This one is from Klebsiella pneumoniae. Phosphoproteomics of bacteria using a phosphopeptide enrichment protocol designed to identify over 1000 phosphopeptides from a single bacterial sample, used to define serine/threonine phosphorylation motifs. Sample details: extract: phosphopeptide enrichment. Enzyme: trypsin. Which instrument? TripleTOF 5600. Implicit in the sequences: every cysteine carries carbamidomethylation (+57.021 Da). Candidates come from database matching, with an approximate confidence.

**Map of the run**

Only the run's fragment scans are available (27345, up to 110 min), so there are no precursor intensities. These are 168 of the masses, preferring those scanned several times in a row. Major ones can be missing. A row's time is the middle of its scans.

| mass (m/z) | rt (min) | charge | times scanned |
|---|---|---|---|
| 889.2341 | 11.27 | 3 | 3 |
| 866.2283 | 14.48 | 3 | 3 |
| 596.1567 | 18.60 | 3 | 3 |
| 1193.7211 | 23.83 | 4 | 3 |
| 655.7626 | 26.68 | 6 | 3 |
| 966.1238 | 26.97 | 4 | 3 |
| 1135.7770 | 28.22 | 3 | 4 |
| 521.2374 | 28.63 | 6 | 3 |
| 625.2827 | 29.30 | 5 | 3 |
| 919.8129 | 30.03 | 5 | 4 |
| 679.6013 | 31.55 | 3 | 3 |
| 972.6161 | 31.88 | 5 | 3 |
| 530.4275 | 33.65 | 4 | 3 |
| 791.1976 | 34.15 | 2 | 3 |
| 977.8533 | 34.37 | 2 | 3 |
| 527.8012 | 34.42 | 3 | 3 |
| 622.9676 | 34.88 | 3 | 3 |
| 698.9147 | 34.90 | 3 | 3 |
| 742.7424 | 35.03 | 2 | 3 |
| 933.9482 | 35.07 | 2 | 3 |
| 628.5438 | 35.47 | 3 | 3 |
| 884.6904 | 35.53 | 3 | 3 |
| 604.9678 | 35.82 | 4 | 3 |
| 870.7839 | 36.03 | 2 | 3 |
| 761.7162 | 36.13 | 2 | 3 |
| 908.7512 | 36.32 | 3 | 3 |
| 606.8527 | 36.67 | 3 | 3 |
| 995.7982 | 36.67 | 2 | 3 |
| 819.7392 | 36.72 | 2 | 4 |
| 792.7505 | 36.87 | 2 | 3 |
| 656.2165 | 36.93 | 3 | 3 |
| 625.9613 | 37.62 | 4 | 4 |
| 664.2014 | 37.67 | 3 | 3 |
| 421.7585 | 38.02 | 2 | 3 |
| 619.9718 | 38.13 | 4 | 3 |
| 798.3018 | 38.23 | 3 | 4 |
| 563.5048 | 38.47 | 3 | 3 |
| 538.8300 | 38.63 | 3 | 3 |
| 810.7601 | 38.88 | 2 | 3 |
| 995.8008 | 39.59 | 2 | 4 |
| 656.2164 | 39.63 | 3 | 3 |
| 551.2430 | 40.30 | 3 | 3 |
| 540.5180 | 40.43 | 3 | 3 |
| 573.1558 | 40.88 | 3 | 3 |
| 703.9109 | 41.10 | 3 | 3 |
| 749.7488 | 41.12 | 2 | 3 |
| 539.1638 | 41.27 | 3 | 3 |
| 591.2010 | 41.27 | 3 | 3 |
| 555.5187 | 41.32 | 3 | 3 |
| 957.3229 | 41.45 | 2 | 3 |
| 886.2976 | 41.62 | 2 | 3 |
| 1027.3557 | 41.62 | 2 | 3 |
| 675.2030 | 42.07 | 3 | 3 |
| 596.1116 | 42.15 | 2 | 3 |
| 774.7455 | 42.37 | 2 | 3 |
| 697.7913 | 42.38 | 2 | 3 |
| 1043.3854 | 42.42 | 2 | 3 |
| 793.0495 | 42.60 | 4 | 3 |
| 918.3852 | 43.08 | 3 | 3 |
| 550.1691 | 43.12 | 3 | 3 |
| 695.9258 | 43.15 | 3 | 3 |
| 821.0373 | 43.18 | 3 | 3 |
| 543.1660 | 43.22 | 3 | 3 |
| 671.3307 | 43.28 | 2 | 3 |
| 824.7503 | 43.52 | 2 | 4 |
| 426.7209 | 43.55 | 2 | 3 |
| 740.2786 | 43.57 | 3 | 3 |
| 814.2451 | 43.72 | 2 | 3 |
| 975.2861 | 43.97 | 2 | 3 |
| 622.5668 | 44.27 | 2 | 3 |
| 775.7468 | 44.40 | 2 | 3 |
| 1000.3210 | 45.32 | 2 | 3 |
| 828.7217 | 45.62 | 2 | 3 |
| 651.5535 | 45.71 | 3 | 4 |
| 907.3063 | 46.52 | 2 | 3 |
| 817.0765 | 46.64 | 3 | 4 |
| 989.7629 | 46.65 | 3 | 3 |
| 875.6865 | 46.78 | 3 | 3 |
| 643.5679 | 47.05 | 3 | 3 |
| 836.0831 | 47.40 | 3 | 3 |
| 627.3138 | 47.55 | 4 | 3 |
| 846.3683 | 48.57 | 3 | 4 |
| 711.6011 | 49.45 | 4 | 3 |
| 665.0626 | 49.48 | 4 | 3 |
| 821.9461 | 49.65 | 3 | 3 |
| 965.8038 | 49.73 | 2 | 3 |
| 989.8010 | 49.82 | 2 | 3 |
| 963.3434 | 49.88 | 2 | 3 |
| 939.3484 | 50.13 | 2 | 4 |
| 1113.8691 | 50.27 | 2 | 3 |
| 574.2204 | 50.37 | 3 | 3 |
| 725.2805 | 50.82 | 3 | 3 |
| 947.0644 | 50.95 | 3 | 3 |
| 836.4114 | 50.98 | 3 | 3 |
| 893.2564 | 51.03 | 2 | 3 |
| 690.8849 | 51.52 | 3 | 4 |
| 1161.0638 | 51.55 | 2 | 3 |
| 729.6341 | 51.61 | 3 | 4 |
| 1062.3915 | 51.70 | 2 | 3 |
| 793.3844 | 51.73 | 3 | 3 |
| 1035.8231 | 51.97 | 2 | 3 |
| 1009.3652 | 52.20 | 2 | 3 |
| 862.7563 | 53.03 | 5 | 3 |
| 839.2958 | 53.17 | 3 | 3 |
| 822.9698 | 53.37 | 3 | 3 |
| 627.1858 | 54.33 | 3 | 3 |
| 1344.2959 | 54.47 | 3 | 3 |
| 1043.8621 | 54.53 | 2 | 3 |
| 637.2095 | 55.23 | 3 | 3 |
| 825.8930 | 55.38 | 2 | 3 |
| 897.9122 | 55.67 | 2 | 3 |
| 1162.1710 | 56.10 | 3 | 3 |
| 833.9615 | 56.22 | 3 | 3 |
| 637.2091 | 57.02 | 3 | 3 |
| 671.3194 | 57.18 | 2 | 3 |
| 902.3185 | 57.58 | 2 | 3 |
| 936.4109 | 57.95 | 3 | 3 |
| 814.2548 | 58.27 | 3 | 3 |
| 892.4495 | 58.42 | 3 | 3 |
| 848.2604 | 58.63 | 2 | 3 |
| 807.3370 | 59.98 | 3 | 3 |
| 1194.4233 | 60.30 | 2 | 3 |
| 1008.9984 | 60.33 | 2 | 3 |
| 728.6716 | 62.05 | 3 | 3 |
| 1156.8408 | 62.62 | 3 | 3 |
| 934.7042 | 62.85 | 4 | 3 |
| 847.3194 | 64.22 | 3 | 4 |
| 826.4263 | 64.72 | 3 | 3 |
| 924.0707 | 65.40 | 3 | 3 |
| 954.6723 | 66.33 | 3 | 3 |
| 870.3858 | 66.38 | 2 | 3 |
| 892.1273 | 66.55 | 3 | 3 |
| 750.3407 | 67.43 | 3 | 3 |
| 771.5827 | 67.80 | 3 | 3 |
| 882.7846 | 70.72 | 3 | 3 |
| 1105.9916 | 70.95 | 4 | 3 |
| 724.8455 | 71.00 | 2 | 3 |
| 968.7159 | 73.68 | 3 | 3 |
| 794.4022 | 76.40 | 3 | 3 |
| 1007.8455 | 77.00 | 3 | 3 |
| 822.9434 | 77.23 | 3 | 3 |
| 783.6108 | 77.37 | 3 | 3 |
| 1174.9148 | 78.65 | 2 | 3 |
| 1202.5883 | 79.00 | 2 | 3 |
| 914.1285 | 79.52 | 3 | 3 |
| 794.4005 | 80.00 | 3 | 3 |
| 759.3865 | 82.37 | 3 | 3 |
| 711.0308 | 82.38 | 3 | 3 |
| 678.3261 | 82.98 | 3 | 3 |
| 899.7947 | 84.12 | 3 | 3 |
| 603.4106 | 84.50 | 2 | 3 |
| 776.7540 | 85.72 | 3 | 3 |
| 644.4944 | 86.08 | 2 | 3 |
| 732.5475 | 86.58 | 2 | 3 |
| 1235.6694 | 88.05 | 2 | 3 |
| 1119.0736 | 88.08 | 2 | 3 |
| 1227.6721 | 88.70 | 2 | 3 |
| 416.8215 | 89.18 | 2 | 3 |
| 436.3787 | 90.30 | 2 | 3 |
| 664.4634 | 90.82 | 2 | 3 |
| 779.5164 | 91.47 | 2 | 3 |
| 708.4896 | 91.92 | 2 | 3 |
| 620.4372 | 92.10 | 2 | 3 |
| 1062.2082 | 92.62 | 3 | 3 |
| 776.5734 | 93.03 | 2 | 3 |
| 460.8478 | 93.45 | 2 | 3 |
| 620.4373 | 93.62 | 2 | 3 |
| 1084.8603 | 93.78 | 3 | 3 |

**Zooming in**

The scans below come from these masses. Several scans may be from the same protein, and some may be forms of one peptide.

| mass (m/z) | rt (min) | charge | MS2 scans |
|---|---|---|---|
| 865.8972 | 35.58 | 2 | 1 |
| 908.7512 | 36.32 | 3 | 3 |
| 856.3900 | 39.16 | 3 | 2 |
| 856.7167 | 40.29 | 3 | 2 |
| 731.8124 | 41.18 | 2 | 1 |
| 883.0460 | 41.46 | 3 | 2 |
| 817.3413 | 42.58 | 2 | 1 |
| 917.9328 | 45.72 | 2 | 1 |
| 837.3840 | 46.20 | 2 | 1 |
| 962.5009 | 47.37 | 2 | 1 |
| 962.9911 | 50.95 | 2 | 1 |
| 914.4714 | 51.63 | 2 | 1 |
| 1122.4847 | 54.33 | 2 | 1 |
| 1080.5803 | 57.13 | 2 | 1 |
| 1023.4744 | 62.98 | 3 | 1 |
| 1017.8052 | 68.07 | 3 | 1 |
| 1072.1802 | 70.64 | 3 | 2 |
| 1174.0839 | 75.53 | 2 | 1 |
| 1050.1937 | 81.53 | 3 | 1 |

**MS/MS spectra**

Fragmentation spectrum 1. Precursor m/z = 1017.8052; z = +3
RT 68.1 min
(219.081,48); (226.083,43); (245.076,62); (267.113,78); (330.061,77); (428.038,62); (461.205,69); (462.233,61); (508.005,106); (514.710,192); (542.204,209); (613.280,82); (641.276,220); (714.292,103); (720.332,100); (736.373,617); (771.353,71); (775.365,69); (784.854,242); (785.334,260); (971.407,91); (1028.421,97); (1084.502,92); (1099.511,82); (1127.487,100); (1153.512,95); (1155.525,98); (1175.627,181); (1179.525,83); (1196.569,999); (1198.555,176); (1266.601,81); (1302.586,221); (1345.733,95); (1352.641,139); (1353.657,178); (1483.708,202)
Best match: SMADHVQAMLAFHEMGVPTFDYGNNIR (confidence 99%)
Fragment ions:
b2: 219.081
internal PTFD: 461.205
b5: 542.204
a6: 613.280
b6: 641.276
b13²⁺: 720.332
y6: 736.373
b14²⁺: 784.854
b9: 971.407
b10: 1084.502
y9: 1099.511
b11: 1155.525
y10-NH3: 1179.525
y10: 1196.569
b12: 1302.586
y12: 1352.641
y13: 1483.708

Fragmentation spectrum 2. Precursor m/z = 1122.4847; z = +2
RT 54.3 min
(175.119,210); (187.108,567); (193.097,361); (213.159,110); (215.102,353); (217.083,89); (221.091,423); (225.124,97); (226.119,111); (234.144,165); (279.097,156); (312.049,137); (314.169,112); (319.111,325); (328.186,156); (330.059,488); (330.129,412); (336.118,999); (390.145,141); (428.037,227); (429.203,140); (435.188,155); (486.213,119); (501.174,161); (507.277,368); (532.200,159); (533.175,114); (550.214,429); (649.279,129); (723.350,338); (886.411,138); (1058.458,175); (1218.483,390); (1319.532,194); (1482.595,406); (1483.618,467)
Best match: GYDVDVLYTCGDYSESSVSK (confidence 99%)
Fragment ions:
internal SV: 187.108
a2: 193.097
internal VL: 213.159
internal DV: 215.102
internal SE: 217.083
b2: 221.091
y2: 234.144
internal YD: 279.097
internal VDV: 314.169
internal DVL: 328.186
internal DVD: 330.129
b3: 336.118
b4: 435.188
y5: 507.277
b5-H2O: 532.200
b5: 550.214
b6: 649.279
y7: 723.350
y8: 886.411
y10: 1058.458
y11: 1218.483
y12: 1319.532
y13: 1482.595

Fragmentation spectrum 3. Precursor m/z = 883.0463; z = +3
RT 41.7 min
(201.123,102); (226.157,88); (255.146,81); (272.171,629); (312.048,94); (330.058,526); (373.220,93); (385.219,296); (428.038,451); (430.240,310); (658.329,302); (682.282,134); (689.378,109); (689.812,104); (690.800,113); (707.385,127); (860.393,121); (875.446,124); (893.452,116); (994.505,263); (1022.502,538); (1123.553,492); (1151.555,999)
Best match: EVRPPAGWEEPGSS[+79.9663]NNSDNNGTPR (confidence 45%); alternatively EVRPPAGWEEPGS[+79.9663]SNNSDNNGTPR (confidence 40%); alternatively EVRPPAGWEEPGSSNNS[+79.9663]DNNGTPR (confidence 5%)
Fragment ions for the leading candidate:
a2: 201.123
y2-NH3: 255.146
y2: 272.171
y3: 373.220
b3: 385.219
y4: 430.240
y6: 658.329
b7-H2O: 689.378
b7: 707.385
y8: 860.393
b8-H2O: 875.446
b8: 893.452
a9: 994.505
b9: 1022.502
a10: 1123.553
b10: 1151.555

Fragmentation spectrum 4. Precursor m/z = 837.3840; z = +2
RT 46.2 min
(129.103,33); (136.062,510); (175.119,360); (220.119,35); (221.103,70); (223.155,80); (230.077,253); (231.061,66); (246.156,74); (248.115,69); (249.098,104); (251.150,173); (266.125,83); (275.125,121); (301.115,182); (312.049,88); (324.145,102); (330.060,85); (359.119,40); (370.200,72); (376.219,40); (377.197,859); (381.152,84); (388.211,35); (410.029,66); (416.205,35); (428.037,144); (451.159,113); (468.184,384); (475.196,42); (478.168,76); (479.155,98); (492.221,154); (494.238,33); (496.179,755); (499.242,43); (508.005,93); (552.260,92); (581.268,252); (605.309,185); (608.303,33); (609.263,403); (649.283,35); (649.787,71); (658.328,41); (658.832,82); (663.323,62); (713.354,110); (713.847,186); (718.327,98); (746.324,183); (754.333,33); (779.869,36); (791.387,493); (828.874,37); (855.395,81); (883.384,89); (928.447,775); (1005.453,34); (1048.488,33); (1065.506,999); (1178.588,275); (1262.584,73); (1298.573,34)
Best match: DDQHLHHWLDMAR (confidence 99%)
Fragment ions:
y1: 175.119
internal HL-CO: 223.155
b2: 231.061
y2: 246.156
internal HL: 251.150
internal QH: 266.125
internal HH: 275.125
internal HW: 324.145
b3: 359.119
y3: 377.197
internal DQH: 381.152
internal HLH: 388.211
a4: 468.184
y4-NH3: 475.196
b4-H2O: 478.168
b4-NH3: 479.155
y4: 492.221
internal DQHL: 494.238
b4: 496.179
internal HWLD: 552.260
a5: 581.268
y5: 605.309
b5: 609.263
b10²⁺: 649.283
y10²⁺: 658.328
y11-H2O²⁺: 713.354
y11-NH3²⁺: 713.847
a6: 718.327
b6: 746.324
y12²⁺: 779.869
y6: 791.387
parent-NH3²⁺: 828.874
b7: 883.384
y7: 928.447
y8-NH3: 1048.488
y8: 1065.506
y9: 1178.588

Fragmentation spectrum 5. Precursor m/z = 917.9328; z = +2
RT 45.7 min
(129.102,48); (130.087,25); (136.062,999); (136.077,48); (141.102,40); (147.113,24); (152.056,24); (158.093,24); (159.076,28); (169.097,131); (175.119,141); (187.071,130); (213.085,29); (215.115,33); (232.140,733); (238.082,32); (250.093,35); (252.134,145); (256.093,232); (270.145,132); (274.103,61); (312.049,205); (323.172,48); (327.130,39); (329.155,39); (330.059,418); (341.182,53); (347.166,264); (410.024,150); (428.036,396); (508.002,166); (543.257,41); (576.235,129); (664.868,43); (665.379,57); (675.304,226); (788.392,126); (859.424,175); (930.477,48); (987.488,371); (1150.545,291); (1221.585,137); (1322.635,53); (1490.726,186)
Best match: GESAPATAYGAAIVGGDN[+0.9840]GR (confidence 99%)
Fragment ions:
immonium Y: 136.077
internal AP-CO: 141.102
y1-NH3: 158.093
a2: 159.076
internal AP: 169.097
y1: 175.119
b2: 187.071
y2-NH3: 215.115
y2: 232.140
internal PAT-H2O: 252.134
b3-H2O: 256.093
internal PAT: 270.145
b3: 274.103
b4-H2O: 327.130
y3-H2O: 329.155
internal APAT: 341.182
y3: 347.166
y6: 576.235
y7: 675.304
y8: 788.392
y9: 859.424
y11: 987.488
y12: 1150.545
y13: 1221.585
y14: 1322.635
y16: 1490.726

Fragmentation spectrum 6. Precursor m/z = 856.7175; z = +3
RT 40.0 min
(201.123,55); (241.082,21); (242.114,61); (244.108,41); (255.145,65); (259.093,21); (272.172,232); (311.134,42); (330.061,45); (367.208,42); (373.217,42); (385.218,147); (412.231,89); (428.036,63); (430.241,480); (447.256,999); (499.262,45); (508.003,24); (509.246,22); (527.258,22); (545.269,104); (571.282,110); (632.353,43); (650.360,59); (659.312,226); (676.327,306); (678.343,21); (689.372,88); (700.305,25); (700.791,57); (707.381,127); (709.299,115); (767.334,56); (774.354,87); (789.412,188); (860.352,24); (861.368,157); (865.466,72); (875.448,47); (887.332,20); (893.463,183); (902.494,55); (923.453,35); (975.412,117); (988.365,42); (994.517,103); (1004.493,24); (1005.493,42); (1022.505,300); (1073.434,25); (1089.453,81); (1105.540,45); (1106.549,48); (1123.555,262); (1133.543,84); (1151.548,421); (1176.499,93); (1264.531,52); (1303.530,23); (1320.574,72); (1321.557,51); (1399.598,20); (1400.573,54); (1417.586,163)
Best match: EVRPPAGWEEPGSSNNSDNN[+0.9840]GTPR (confidence 99%)
Fragment ions:
a2: 201.123
internal EE-H2O: 241.082
internal PGS: 242.114
internal GW: 244.108
y2-NH3: 255.145
internal EE: 259.093
y2: 272.172
b3-H2O: 367.208
y3: 373.217
b3: 385.218
y4-H2O: 412.231
y4: 430.241
internal PPAGW: 509.246
y5-H2O: 527.258
y5: 545.269
b6-H2O: 632.353
b6: 650.360
y6: 659.312
b7-H2O: 689.372
y14-NH3²⁺: 700.791
b7: 707.381
y14²⁺: 709.299
y8: 861.368
a8: 865.466
b8-H2O: 875.448
b8: 893.463
y9: 975.412
b9-H2O: 1004.493
b9: 1022.505
y10: 1089.453
a10: 1123.555
b10-H2O: 1133.543
b10: 1151.548
y11: 1176.499
y14-H2O: 1399.598
y14-NH3: 1400.573
y14: 1417.586

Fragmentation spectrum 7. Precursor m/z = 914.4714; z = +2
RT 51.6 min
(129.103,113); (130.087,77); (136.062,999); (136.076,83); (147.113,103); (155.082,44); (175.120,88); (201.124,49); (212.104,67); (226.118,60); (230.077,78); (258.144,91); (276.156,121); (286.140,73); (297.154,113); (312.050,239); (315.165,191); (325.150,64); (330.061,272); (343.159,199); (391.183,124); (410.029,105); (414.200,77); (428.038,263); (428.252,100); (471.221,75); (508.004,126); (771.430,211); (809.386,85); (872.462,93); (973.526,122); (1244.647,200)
Best match: IGDGLQDGVTTGPLIDEK (confidence 99%)
Fragment ions:
y1-H2O: 129.103
y1-NH3: 130.087
y1: 147.113
internal GDG: 230.077
a3: 258.144
y2: 276.156
b3: 286.140
a4: 315.165
b4-H2O: 325.150
b4: 343.159
y3: 391.183
internal DGLQ: 414.200
y7: 771.430
y8: 872.462
y9: 973.526
y12: 1244.647

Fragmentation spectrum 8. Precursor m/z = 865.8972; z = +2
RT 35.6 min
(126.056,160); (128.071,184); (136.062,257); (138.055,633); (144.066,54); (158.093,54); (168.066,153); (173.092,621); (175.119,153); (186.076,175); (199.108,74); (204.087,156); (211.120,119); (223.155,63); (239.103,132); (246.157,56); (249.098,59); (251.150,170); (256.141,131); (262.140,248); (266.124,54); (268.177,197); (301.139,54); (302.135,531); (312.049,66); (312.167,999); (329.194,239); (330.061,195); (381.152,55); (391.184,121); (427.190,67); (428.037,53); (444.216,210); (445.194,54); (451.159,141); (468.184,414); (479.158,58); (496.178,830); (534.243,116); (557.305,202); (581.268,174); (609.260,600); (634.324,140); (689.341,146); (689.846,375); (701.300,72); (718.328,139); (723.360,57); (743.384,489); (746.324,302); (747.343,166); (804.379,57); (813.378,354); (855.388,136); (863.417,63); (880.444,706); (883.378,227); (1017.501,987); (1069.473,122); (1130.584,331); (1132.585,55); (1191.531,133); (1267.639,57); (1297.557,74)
Best match: DDQHLHHWLDMGAR (confidence 99%)
Fragment ions:
y1-NH3: 158.093
y1: 175.119
y2: 246.157
a4: 468.184
b4-NH3: 479.158
b4: 496.178
a5: 581.268
b5: 609.260
a6: 718.328
b6: 746.324
a7: 855.388
b7: 883.378
b8: 1069.473
b10: 1297.557

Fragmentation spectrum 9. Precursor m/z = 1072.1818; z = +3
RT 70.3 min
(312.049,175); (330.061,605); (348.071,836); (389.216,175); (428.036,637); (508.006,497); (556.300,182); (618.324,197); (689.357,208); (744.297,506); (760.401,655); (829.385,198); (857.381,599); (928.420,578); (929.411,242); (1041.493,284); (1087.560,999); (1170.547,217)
Best match: HADAGYEIAIECAAEQGLNLPMVAATQGNAK via the M+1 peak (confidence 75%); alternatively HADAGYEIAIECAAEQGLN[+0.9840]LPMVAATQGNAK (confidence 10%); alternatively other (confidence 15%)
Fragment ions for the leading candidate:
y4: 389.216
y6: 618.324
y7: 689.357
b7: 744.297
y8: 760.401
a8: 829.385
b8: 857.381
b9: 928.420
y11: 1087.560
b11: 1170.547

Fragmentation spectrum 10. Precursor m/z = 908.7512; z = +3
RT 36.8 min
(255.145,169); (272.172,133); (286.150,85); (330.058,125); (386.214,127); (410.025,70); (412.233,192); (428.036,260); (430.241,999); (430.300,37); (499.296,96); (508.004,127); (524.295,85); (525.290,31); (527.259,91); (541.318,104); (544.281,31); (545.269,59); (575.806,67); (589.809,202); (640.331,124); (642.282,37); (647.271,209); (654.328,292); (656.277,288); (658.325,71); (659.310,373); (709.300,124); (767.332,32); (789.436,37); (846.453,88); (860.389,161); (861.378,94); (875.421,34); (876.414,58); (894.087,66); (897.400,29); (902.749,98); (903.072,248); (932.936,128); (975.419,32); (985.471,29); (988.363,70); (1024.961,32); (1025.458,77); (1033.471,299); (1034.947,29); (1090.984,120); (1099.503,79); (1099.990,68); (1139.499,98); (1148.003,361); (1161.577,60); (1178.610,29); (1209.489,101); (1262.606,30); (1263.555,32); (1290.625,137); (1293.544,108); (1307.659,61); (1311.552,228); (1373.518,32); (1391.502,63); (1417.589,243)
Relative to scan 6, this peptide measures about 156.10 Da heavier. The peaks in common include that scan's y2, y4, y5, y6, y8, y9, y14 and y14²⁺. Shifted by that mass: scan 6's b3 to 541.318 (b4 here), b9 to 1178.610 (b10 here), b10 to 1307.659 (b11 here).
Best match: REVRPPAGWEEPGSSNNSDNN[+0.9840]GTPR (confidence 90%)
Fragment ions:
y2-NH3: 255.145
y2: 272.172
b2: 286.150
y4-H2O: 412.233
y4: 430.241
b4-NH3: 524.295
b9²⁺: 525.290
y5-H2O: 527.259
b4: 541.318
y5: 545.269
b10²⁺: 589.809
y6-NH3: 642.282
b11²⁺: 654.328
y6: 659.310
y14²⁺: 709.300
b7-NH3: 789.436
b8-NH3: 846.453
y8: 861.378
b16²⁺: 875.421
parent-H2O³⁺: 902.749
parent-NH3³⁺: 903.072
y9: 975.419
b19-NH3²⁺: 1024.961
b19-NH3²⁺ iso1: 1025.458
b19²⁺: 1033.471
y20-H2O²⁺: 1034.947
b21-NH3²⁺: 1139.499
b21²⁺: 1148.003
b10-NH3: 1161.577
b10: 1178.610
b11-NH3: 1290.625
b11: 1307.659
y14: 1417.589

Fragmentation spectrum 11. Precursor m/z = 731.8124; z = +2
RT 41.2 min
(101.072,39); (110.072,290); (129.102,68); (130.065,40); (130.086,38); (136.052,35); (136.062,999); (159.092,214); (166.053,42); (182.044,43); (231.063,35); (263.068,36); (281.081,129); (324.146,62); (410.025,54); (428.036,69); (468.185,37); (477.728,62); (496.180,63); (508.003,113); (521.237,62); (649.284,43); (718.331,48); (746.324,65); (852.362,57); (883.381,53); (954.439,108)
Against scan 4, the neutral mass is about 211.14 Da lighter. Shared peaks include scan 4's b2, b4, b6, b7 and b10²⁺. Moved by the same mass: that scan's y3 to 166.053 (y1 here), y4 to 281.081 (y2 here).
Best match: DDQHLHHWLDM[+15.9949] (confidence 99%)
Fragment ions:
immonium Q: 101.072
immonium H: 110.072
immonium W: 159.092
y1: 166.053
b2: 231.063
y2-H2O: 263.068
y2: 281.081
a4: 468.185
b4: 496.180
b10²⁺: 649.284
a6: 718.331
b6: 746.324
b7: 883.381

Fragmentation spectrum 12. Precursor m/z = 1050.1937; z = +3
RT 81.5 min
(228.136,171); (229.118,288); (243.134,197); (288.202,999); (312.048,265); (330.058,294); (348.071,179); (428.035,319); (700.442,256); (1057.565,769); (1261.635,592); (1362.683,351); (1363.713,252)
Best match: EIAQQTEETVVEVETVTGFGANDAILDIR via the M+1 peak (confidence 50%); alternatively other (confidence 50%)
Fragment ions:
internal VE: 229.118
b2: 243.134
y2: 288.202
y6: 700.442
y10: 1057.565
y12: 1261.635
y13: 1362.683

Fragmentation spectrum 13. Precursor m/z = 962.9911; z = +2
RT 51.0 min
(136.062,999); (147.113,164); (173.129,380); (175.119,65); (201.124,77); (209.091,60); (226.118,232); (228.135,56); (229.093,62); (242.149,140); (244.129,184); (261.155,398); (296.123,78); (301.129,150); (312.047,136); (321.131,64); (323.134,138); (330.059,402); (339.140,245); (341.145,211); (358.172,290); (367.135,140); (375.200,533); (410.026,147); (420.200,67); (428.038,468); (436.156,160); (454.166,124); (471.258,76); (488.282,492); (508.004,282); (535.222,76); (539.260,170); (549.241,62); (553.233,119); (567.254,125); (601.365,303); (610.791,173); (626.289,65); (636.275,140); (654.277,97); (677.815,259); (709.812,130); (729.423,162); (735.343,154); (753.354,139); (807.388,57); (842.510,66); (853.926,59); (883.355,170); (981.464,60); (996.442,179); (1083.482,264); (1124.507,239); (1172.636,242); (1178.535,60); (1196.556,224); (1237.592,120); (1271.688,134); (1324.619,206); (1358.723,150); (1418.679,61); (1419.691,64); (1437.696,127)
Best match: SIN[+0.9840]GGHSVSNELQLLNNK (confidence 90%)
Fragment ions:
y1: 147.113
a2: 173.129
b2: 201.124
internal LN: 228.135
internal NN: 229.093
internal LQ: 242.149
y2-NH3: 244.129
y2: 261.155
internal GGHS: 339.140
y3-NH3: 358.172
internal N[+0.9840]GGH: 367.135
y3: 375.200
y4-NH3: 471.258
y4: 488.282
a6: 539.260
b6-H2O: 549.241
b6: 567.254
y5: 601.365
a7: 626.289
b7-H2O: 636.275
b7: 654.277
y6: 729.423
b8-H2O: 735.343
b8: 753.354
y7: 842.510
y16-H2O²⁺: 853.926
b11: 1083.482
y10: 1172.636
b12-H2O: 1178.535
b12: 1196.556
y11: 1271.688
b13: 1324.619
y12: 1358.723
b14-H2O: 1419.691
b14: 1437.696

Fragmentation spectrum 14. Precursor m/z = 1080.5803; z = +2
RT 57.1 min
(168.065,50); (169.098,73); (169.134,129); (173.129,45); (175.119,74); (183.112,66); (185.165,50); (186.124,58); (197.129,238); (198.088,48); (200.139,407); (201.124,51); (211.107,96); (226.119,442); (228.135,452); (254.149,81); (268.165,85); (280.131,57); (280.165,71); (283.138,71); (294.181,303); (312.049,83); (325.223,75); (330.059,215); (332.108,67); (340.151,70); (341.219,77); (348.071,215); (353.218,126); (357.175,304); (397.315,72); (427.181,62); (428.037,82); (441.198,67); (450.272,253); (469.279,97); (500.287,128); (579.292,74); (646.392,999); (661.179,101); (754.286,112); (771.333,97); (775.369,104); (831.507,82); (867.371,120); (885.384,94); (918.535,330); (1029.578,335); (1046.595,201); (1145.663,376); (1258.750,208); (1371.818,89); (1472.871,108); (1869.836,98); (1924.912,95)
Best match: NLESDETLLVQSGKPVGVFK (confidence 99%)
Fragment ions:
internal PV-CO: 169.134
internal GK: 186.124
internal PV: 197.129
a2: 200.139
b2-NH3: 211.107
b2: 228.135
internal PVG: 254.149
y2: 294.181
internal KPV: 325.223
internal ESD: 332.108
b3-NH3: 340.151
internal LVQ: 341.219
internal PVGV: 353.218
b3: 357.175
b4-NH3: 427.181
y4: 450.272
internal PVGVF: 500.287
y6: 646.392
y8: 831.507
b8-NH3: 885.384
y9: 918.535
y10-NH3: 1029.578
y10: 1046.595
y11: 1145.663
y12: 1258.750
y13: 1371.818
y14: 1472.871

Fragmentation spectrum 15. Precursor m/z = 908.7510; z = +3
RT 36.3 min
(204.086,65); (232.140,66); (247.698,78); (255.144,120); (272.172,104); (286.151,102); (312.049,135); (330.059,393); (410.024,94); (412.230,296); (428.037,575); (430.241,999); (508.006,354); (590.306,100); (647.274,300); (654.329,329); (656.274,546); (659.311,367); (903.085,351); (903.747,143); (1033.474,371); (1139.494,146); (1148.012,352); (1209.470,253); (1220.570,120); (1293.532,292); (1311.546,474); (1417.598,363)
The same precursor as scan 10. The peaks in common include scan 10's b2, b11²⁺, b19²⁺, b21²⁺, y2, y4, y6 and y14.
Best match: REVRPPAGWEEPGSSNNSDNN[+0.9840]GTPR (confidence 60%); alternatively other (confidence 40%)
Fragment ions:
y2-NH3: 255.144
y2: 272.172
b2: 286.151
y4-H2O: 412.230
y4: 430.241
b11²⁺: 654.329
y6: 659.311
parent-NH3³⁺: 903.085
b19²⁺: 1033.474
b21-NH3²⁺: 1139.494
b21²⁺: 1148.012
y14: 1417.598

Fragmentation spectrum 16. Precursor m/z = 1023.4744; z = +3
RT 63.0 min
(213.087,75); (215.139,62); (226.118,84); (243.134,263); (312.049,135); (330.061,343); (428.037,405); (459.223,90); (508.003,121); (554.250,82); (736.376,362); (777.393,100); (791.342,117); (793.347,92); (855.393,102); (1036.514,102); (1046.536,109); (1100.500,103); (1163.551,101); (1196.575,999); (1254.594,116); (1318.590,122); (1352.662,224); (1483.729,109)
Best match: SMADHVQAM[+15.9949]LAFHEMGVPTFDYGNNIR via the M+1 peak (confidence 30%); alternatively SM[+15.9949]ADHVQAMLAFHEMGVPTFDYGNNIR via the M+1 peak (confidence 30%); alternatively other (confidence 40%)
Fragment ions for the leading candidate:
y6: 736.376
b10: 1100.500
y10: 1196.575
y22-H2O²⁺: 1254.594
b12: 1318.590
y12: 1352.662
y13: 1483.729

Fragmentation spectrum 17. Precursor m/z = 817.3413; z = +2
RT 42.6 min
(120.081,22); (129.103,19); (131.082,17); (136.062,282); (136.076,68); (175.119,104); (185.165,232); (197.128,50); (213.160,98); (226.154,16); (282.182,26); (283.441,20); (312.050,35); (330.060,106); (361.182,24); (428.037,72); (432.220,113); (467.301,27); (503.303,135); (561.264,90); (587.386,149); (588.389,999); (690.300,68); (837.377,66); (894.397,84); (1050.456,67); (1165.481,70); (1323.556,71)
Best match: LVSADS[+79.9663]SGFEEAADR (confidence 70%); alternatively LVSADSS[+79.9663]GFEEAADR (confidence 25%)
Fragment ions for the leading candidate:
immonium F: 120.081
y1: 175.119
a2: 185.165
b2: 213.160
b3-H2O: 282.182
y3: 361.182
y4: 432.220
y5: 561.264
y6: 690.300
y7: 837.377
y8: 894.397
y10-H3PO4: 1050.456
y11-H3PO4: 1165.481
y13-H3PO4: 1323.556

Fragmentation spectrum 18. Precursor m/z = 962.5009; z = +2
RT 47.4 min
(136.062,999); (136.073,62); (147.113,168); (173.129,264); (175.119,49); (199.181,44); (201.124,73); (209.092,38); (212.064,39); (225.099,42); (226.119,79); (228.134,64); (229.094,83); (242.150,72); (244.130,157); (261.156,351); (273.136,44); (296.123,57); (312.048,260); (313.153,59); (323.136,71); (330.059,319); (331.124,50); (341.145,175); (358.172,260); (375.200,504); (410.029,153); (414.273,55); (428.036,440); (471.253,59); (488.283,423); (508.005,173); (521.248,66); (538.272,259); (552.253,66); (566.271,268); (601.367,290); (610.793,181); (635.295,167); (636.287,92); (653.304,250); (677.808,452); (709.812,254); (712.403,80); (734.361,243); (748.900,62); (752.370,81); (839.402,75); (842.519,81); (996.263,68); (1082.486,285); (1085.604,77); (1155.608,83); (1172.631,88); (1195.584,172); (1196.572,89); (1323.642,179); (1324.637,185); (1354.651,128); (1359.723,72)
Against scan 13, the neutral mass is about 0.98 Da lighter. Shared peaks include scan 13's b2, y1, y2, y3, y4, y5, y7 and y10. Moved by the same mass: scan 13's b6 to 566.271, b7 to 653.304, b8 to 752.370, b11 to 1082.486, b12 to 1195.584.
Best match: SINGGHSVSNELQLLNNK (confidence 99%)
Fragment ions:
y1: 147.113
a2: 173.129
b2: 201.124
internal HS: 225.099
internal IN: 228.134
internal NN: 229.094
internal LQ: 242.150
y2-NH3: 244.130
y2: 261.156
internal SNE: 331.124
y3-NH3: 358.172
y3: 375.200
y4-NH3: 471.253
y4: 488.283
a6: 538.272
b6: 566.271
y5: 601.367
b7-H2O: 635.295
b7: 653.304
y6-NH3: 712.403
b8-H2O: 734.361
b8: 752.370
b9: 839.402
y7: 842.519
b11: 1082.486
y9: 1085.604
y10-NH3: 1155.608
y10: 1172.631
b12: 1195.584
b13: 1323.642
b13 iso1: 1324.637

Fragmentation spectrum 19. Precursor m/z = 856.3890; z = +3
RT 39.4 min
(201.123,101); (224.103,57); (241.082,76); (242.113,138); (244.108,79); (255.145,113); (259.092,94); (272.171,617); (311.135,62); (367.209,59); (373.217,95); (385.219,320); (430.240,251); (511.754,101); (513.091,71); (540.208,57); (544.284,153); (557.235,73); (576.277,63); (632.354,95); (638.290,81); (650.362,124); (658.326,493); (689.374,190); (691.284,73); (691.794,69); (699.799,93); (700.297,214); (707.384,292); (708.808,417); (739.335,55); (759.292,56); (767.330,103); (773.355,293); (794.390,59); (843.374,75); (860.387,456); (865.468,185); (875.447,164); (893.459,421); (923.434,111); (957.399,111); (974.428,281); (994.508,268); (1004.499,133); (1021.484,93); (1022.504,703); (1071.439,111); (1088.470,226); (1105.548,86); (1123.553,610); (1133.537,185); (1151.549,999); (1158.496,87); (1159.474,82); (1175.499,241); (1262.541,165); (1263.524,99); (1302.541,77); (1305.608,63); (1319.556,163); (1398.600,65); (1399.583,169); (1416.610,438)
Compared with scan 6, this peptide measures about 0.99 Da lighter. Shared peaks include scan 6's b6, b7, b8, b9, b10, y2, y3 and y4. Moved by the same mass: that scan's y5 to 544.284, y6 to 658.326, y8 to 860.387, y9 to 974.428, y10 to 1088.470.
Best match: EVRPPAGWEEPGSSNNSDNNGTPR (confidence 99%)
Fragment ions:
a2: 201.123
internal PGS-H2O: 224.103
internal EE-H2O: 241.082
internal PGS: 242.113
internal GW: 244.108
y2-NH3: 255.145
internal EE: 259.092
y2: 272.171
b3-H2O: 367.209
y3: 373.217
b3: 385.219
y4: 430.240
b9²⁺: 511.754
y5: 544.284
internal PGSSNN: 557.235
b10²⁺: 576.277
b6-H2O: 632.354
internal PPAGWE: 638.290
b6: 650.362
y6: 658.326
b7-H2O: 689.374
y14-H2O²⁺: 699.799
y14-NH3²⁺: 700.297
b7: 707.384
y14²⁺: 708.808
y7: 773.355
y8: 860.387
a8: 865.468
b8-H2O: 875.447
b8: 893.459
y9-NH3: 957.399
y9: 974.428
a9: 994.508
b9-H2O: 1004.499
b9: 1022.504
y10-NH3: 1071.439
y10: 1088.470
a10: 1123.553
b10-H2O: 1133.537
b10: 1151.549
y11: 1175.499
y12: 1262.541
y13-NH3: 1302.541
y13: 1319.556
y14-H2O: 1398.600
y14-NH3: 1399.583
y14: 1416.610

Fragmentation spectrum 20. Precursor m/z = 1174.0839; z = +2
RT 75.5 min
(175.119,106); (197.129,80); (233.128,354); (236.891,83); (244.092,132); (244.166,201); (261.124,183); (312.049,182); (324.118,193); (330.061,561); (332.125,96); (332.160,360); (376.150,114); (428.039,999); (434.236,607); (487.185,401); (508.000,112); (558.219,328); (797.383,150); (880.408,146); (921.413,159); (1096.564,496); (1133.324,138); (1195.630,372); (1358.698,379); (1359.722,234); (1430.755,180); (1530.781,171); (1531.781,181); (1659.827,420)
Best match: QDPYALETAYVSVITFDSTAR (confidence 90%)
Fragment ions:
y1: 175.119
internal PY-CO: 233.128
b2: 244.092
internal PY: 261.124
b3-NH3: 324.118
internal PYA: 332.160
internal DPY: 376.150
y4: 434.236
b4-NH3: 487.185
b5-NH3: 558.219
y7: 797.383
y10: 1096.564
y11: 1195.630
y12: 1358.698
y14: 1530.781
y14 iso1: 1531.781
y15: 1659.827

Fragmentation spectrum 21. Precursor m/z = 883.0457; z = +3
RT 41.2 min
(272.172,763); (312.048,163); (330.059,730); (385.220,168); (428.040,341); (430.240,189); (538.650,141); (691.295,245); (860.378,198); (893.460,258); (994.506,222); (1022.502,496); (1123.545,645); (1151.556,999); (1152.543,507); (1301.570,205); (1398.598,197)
Best match: EVRPPAGWEEPGSS[+79.9663]NNSDNNGTPR (confidence 40%); alternatively EVRPPAGWEEPGS[+79.9663]SNNSDNNGTPR (confidence 40%); alternatively EVRPPAGWEEPGSSNNS[+79.9663]DNNGTPR (confidence 10%); alternatively other (confidence 10%)
Fragment ions for the leading candidate:
y2: 272.172
b3: 385.220
y4: 430.240
y8: 860.378
b8: 893.460
a9: 994.506
b9: 1022.502
a10: 1123.545
b10: 1151.556
y14-H3PO4: 1398.598

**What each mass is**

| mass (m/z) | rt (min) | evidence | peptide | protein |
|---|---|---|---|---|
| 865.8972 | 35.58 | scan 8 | DDQHLHHWLDMGAR | a variant or close relative of hutU |
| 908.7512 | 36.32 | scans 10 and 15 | REVRPPAGWEEPGSSNNSDNN[+0.9840]GTPR | hflB |
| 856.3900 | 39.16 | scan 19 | EVRPPAGWEEPGSSNNSDNNGTPR | hflB |
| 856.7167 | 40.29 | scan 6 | EVRPPAGWEEPGSSNNSDNN[+0.9840]GTPR | hflB |
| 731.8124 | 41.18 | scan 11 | DDQHLHHWLDM[+15.9949] | hutU |
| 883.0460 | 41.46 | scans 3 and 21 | EVRPPAGWEEPGSS[+79.9663]NNSDNNGTPR (site uncertain) | hflB |
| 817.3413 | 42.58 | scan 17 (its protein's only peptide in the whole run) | LVSADS[+79.9663]SGFEEAADR (site uncertain) | ruvB (rests on one peptide) |
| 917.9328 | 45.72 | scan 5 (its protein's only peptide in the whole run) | GESAPATAYGAAIVGGDN[+0.9840]GR | bamB (rests on one peptide) |
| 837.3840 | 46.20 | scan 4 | DDQHLHHWLDMAR | hutU |
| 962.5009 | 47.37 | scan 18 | SINGGHSVSNELQLLNNK | Glycosyl transferase (A0A377TJH6) |
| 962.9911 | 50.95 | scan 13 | SIN[+0.9840]GGHSVSNELQLLNNK | Glycosyl transferase (A0A377TJH6) |
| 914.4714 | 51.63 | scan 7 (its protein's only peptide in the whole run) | IGDGLQDGVTTGPLIDEK | NAD-dependent succinate-semialdehyde dehydrogenase (A0A422ZQZ5) (rests on one peptide) |
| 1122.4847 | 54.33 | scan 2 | GYDVDVLYTCGDYSESSVSK | Glycosyl transferase (A0A377TJH6) |
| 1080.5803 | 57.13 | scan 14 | NLESDETLLVQSGKPVGVFK | hutU |
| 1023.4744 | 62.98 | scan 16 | SMADHVQAM[+15.9949]LAFHEMGVPTFDYGNNIR via the M+1 peak (only a guess) | hutU, if the peptide is right |
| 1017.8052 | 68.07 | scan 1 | SMADHVQAMLAFHEMGVPTFDYGNNIR | hutU |
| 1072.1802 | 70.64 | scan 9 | HADAGYEIAIECAAEQGLNLPMVAATQGNAK via the M+1 peak (uncertain) | hutU |
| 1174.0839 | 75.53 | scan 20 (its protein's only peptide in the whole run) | QDPYALETAYVSVITFDSTAR | VWA domain-containing protein (A0ABD7J463) (rests on one peptide) |
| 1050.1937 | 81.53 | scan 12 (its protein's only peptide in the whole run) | EIAQQTEETVVEVETVTGFGANDAILDIR via the M+1 peak (uncertain) | Probable tRNA sulfurtransferase (A0A2X3D3E0), if the peptide is right (rests on one peptide) |

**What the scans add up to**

- Scans 1, 4, 8, 9, 11 and 14: 6 peptides of Urocanate hydratase (hutU, A6T6L0) or of its close relatives. Scan 16 may belong here too.
- Scans 2, 13 and 18: 2 peptides of Glycosyl transferase (NCTC9140_01512, A0A377TJH6). These scans cover residues 35-54 and 675-692 of its 742 residues.
- Scans 3, 6, 10, 19 and 21: 2 peptides of ATP-dependent zinc metalloprotease FtsH (hflB, A0A377XIQ7). These scans cover residues 599-623 of its 647 residues. Scan 15 may belong here too.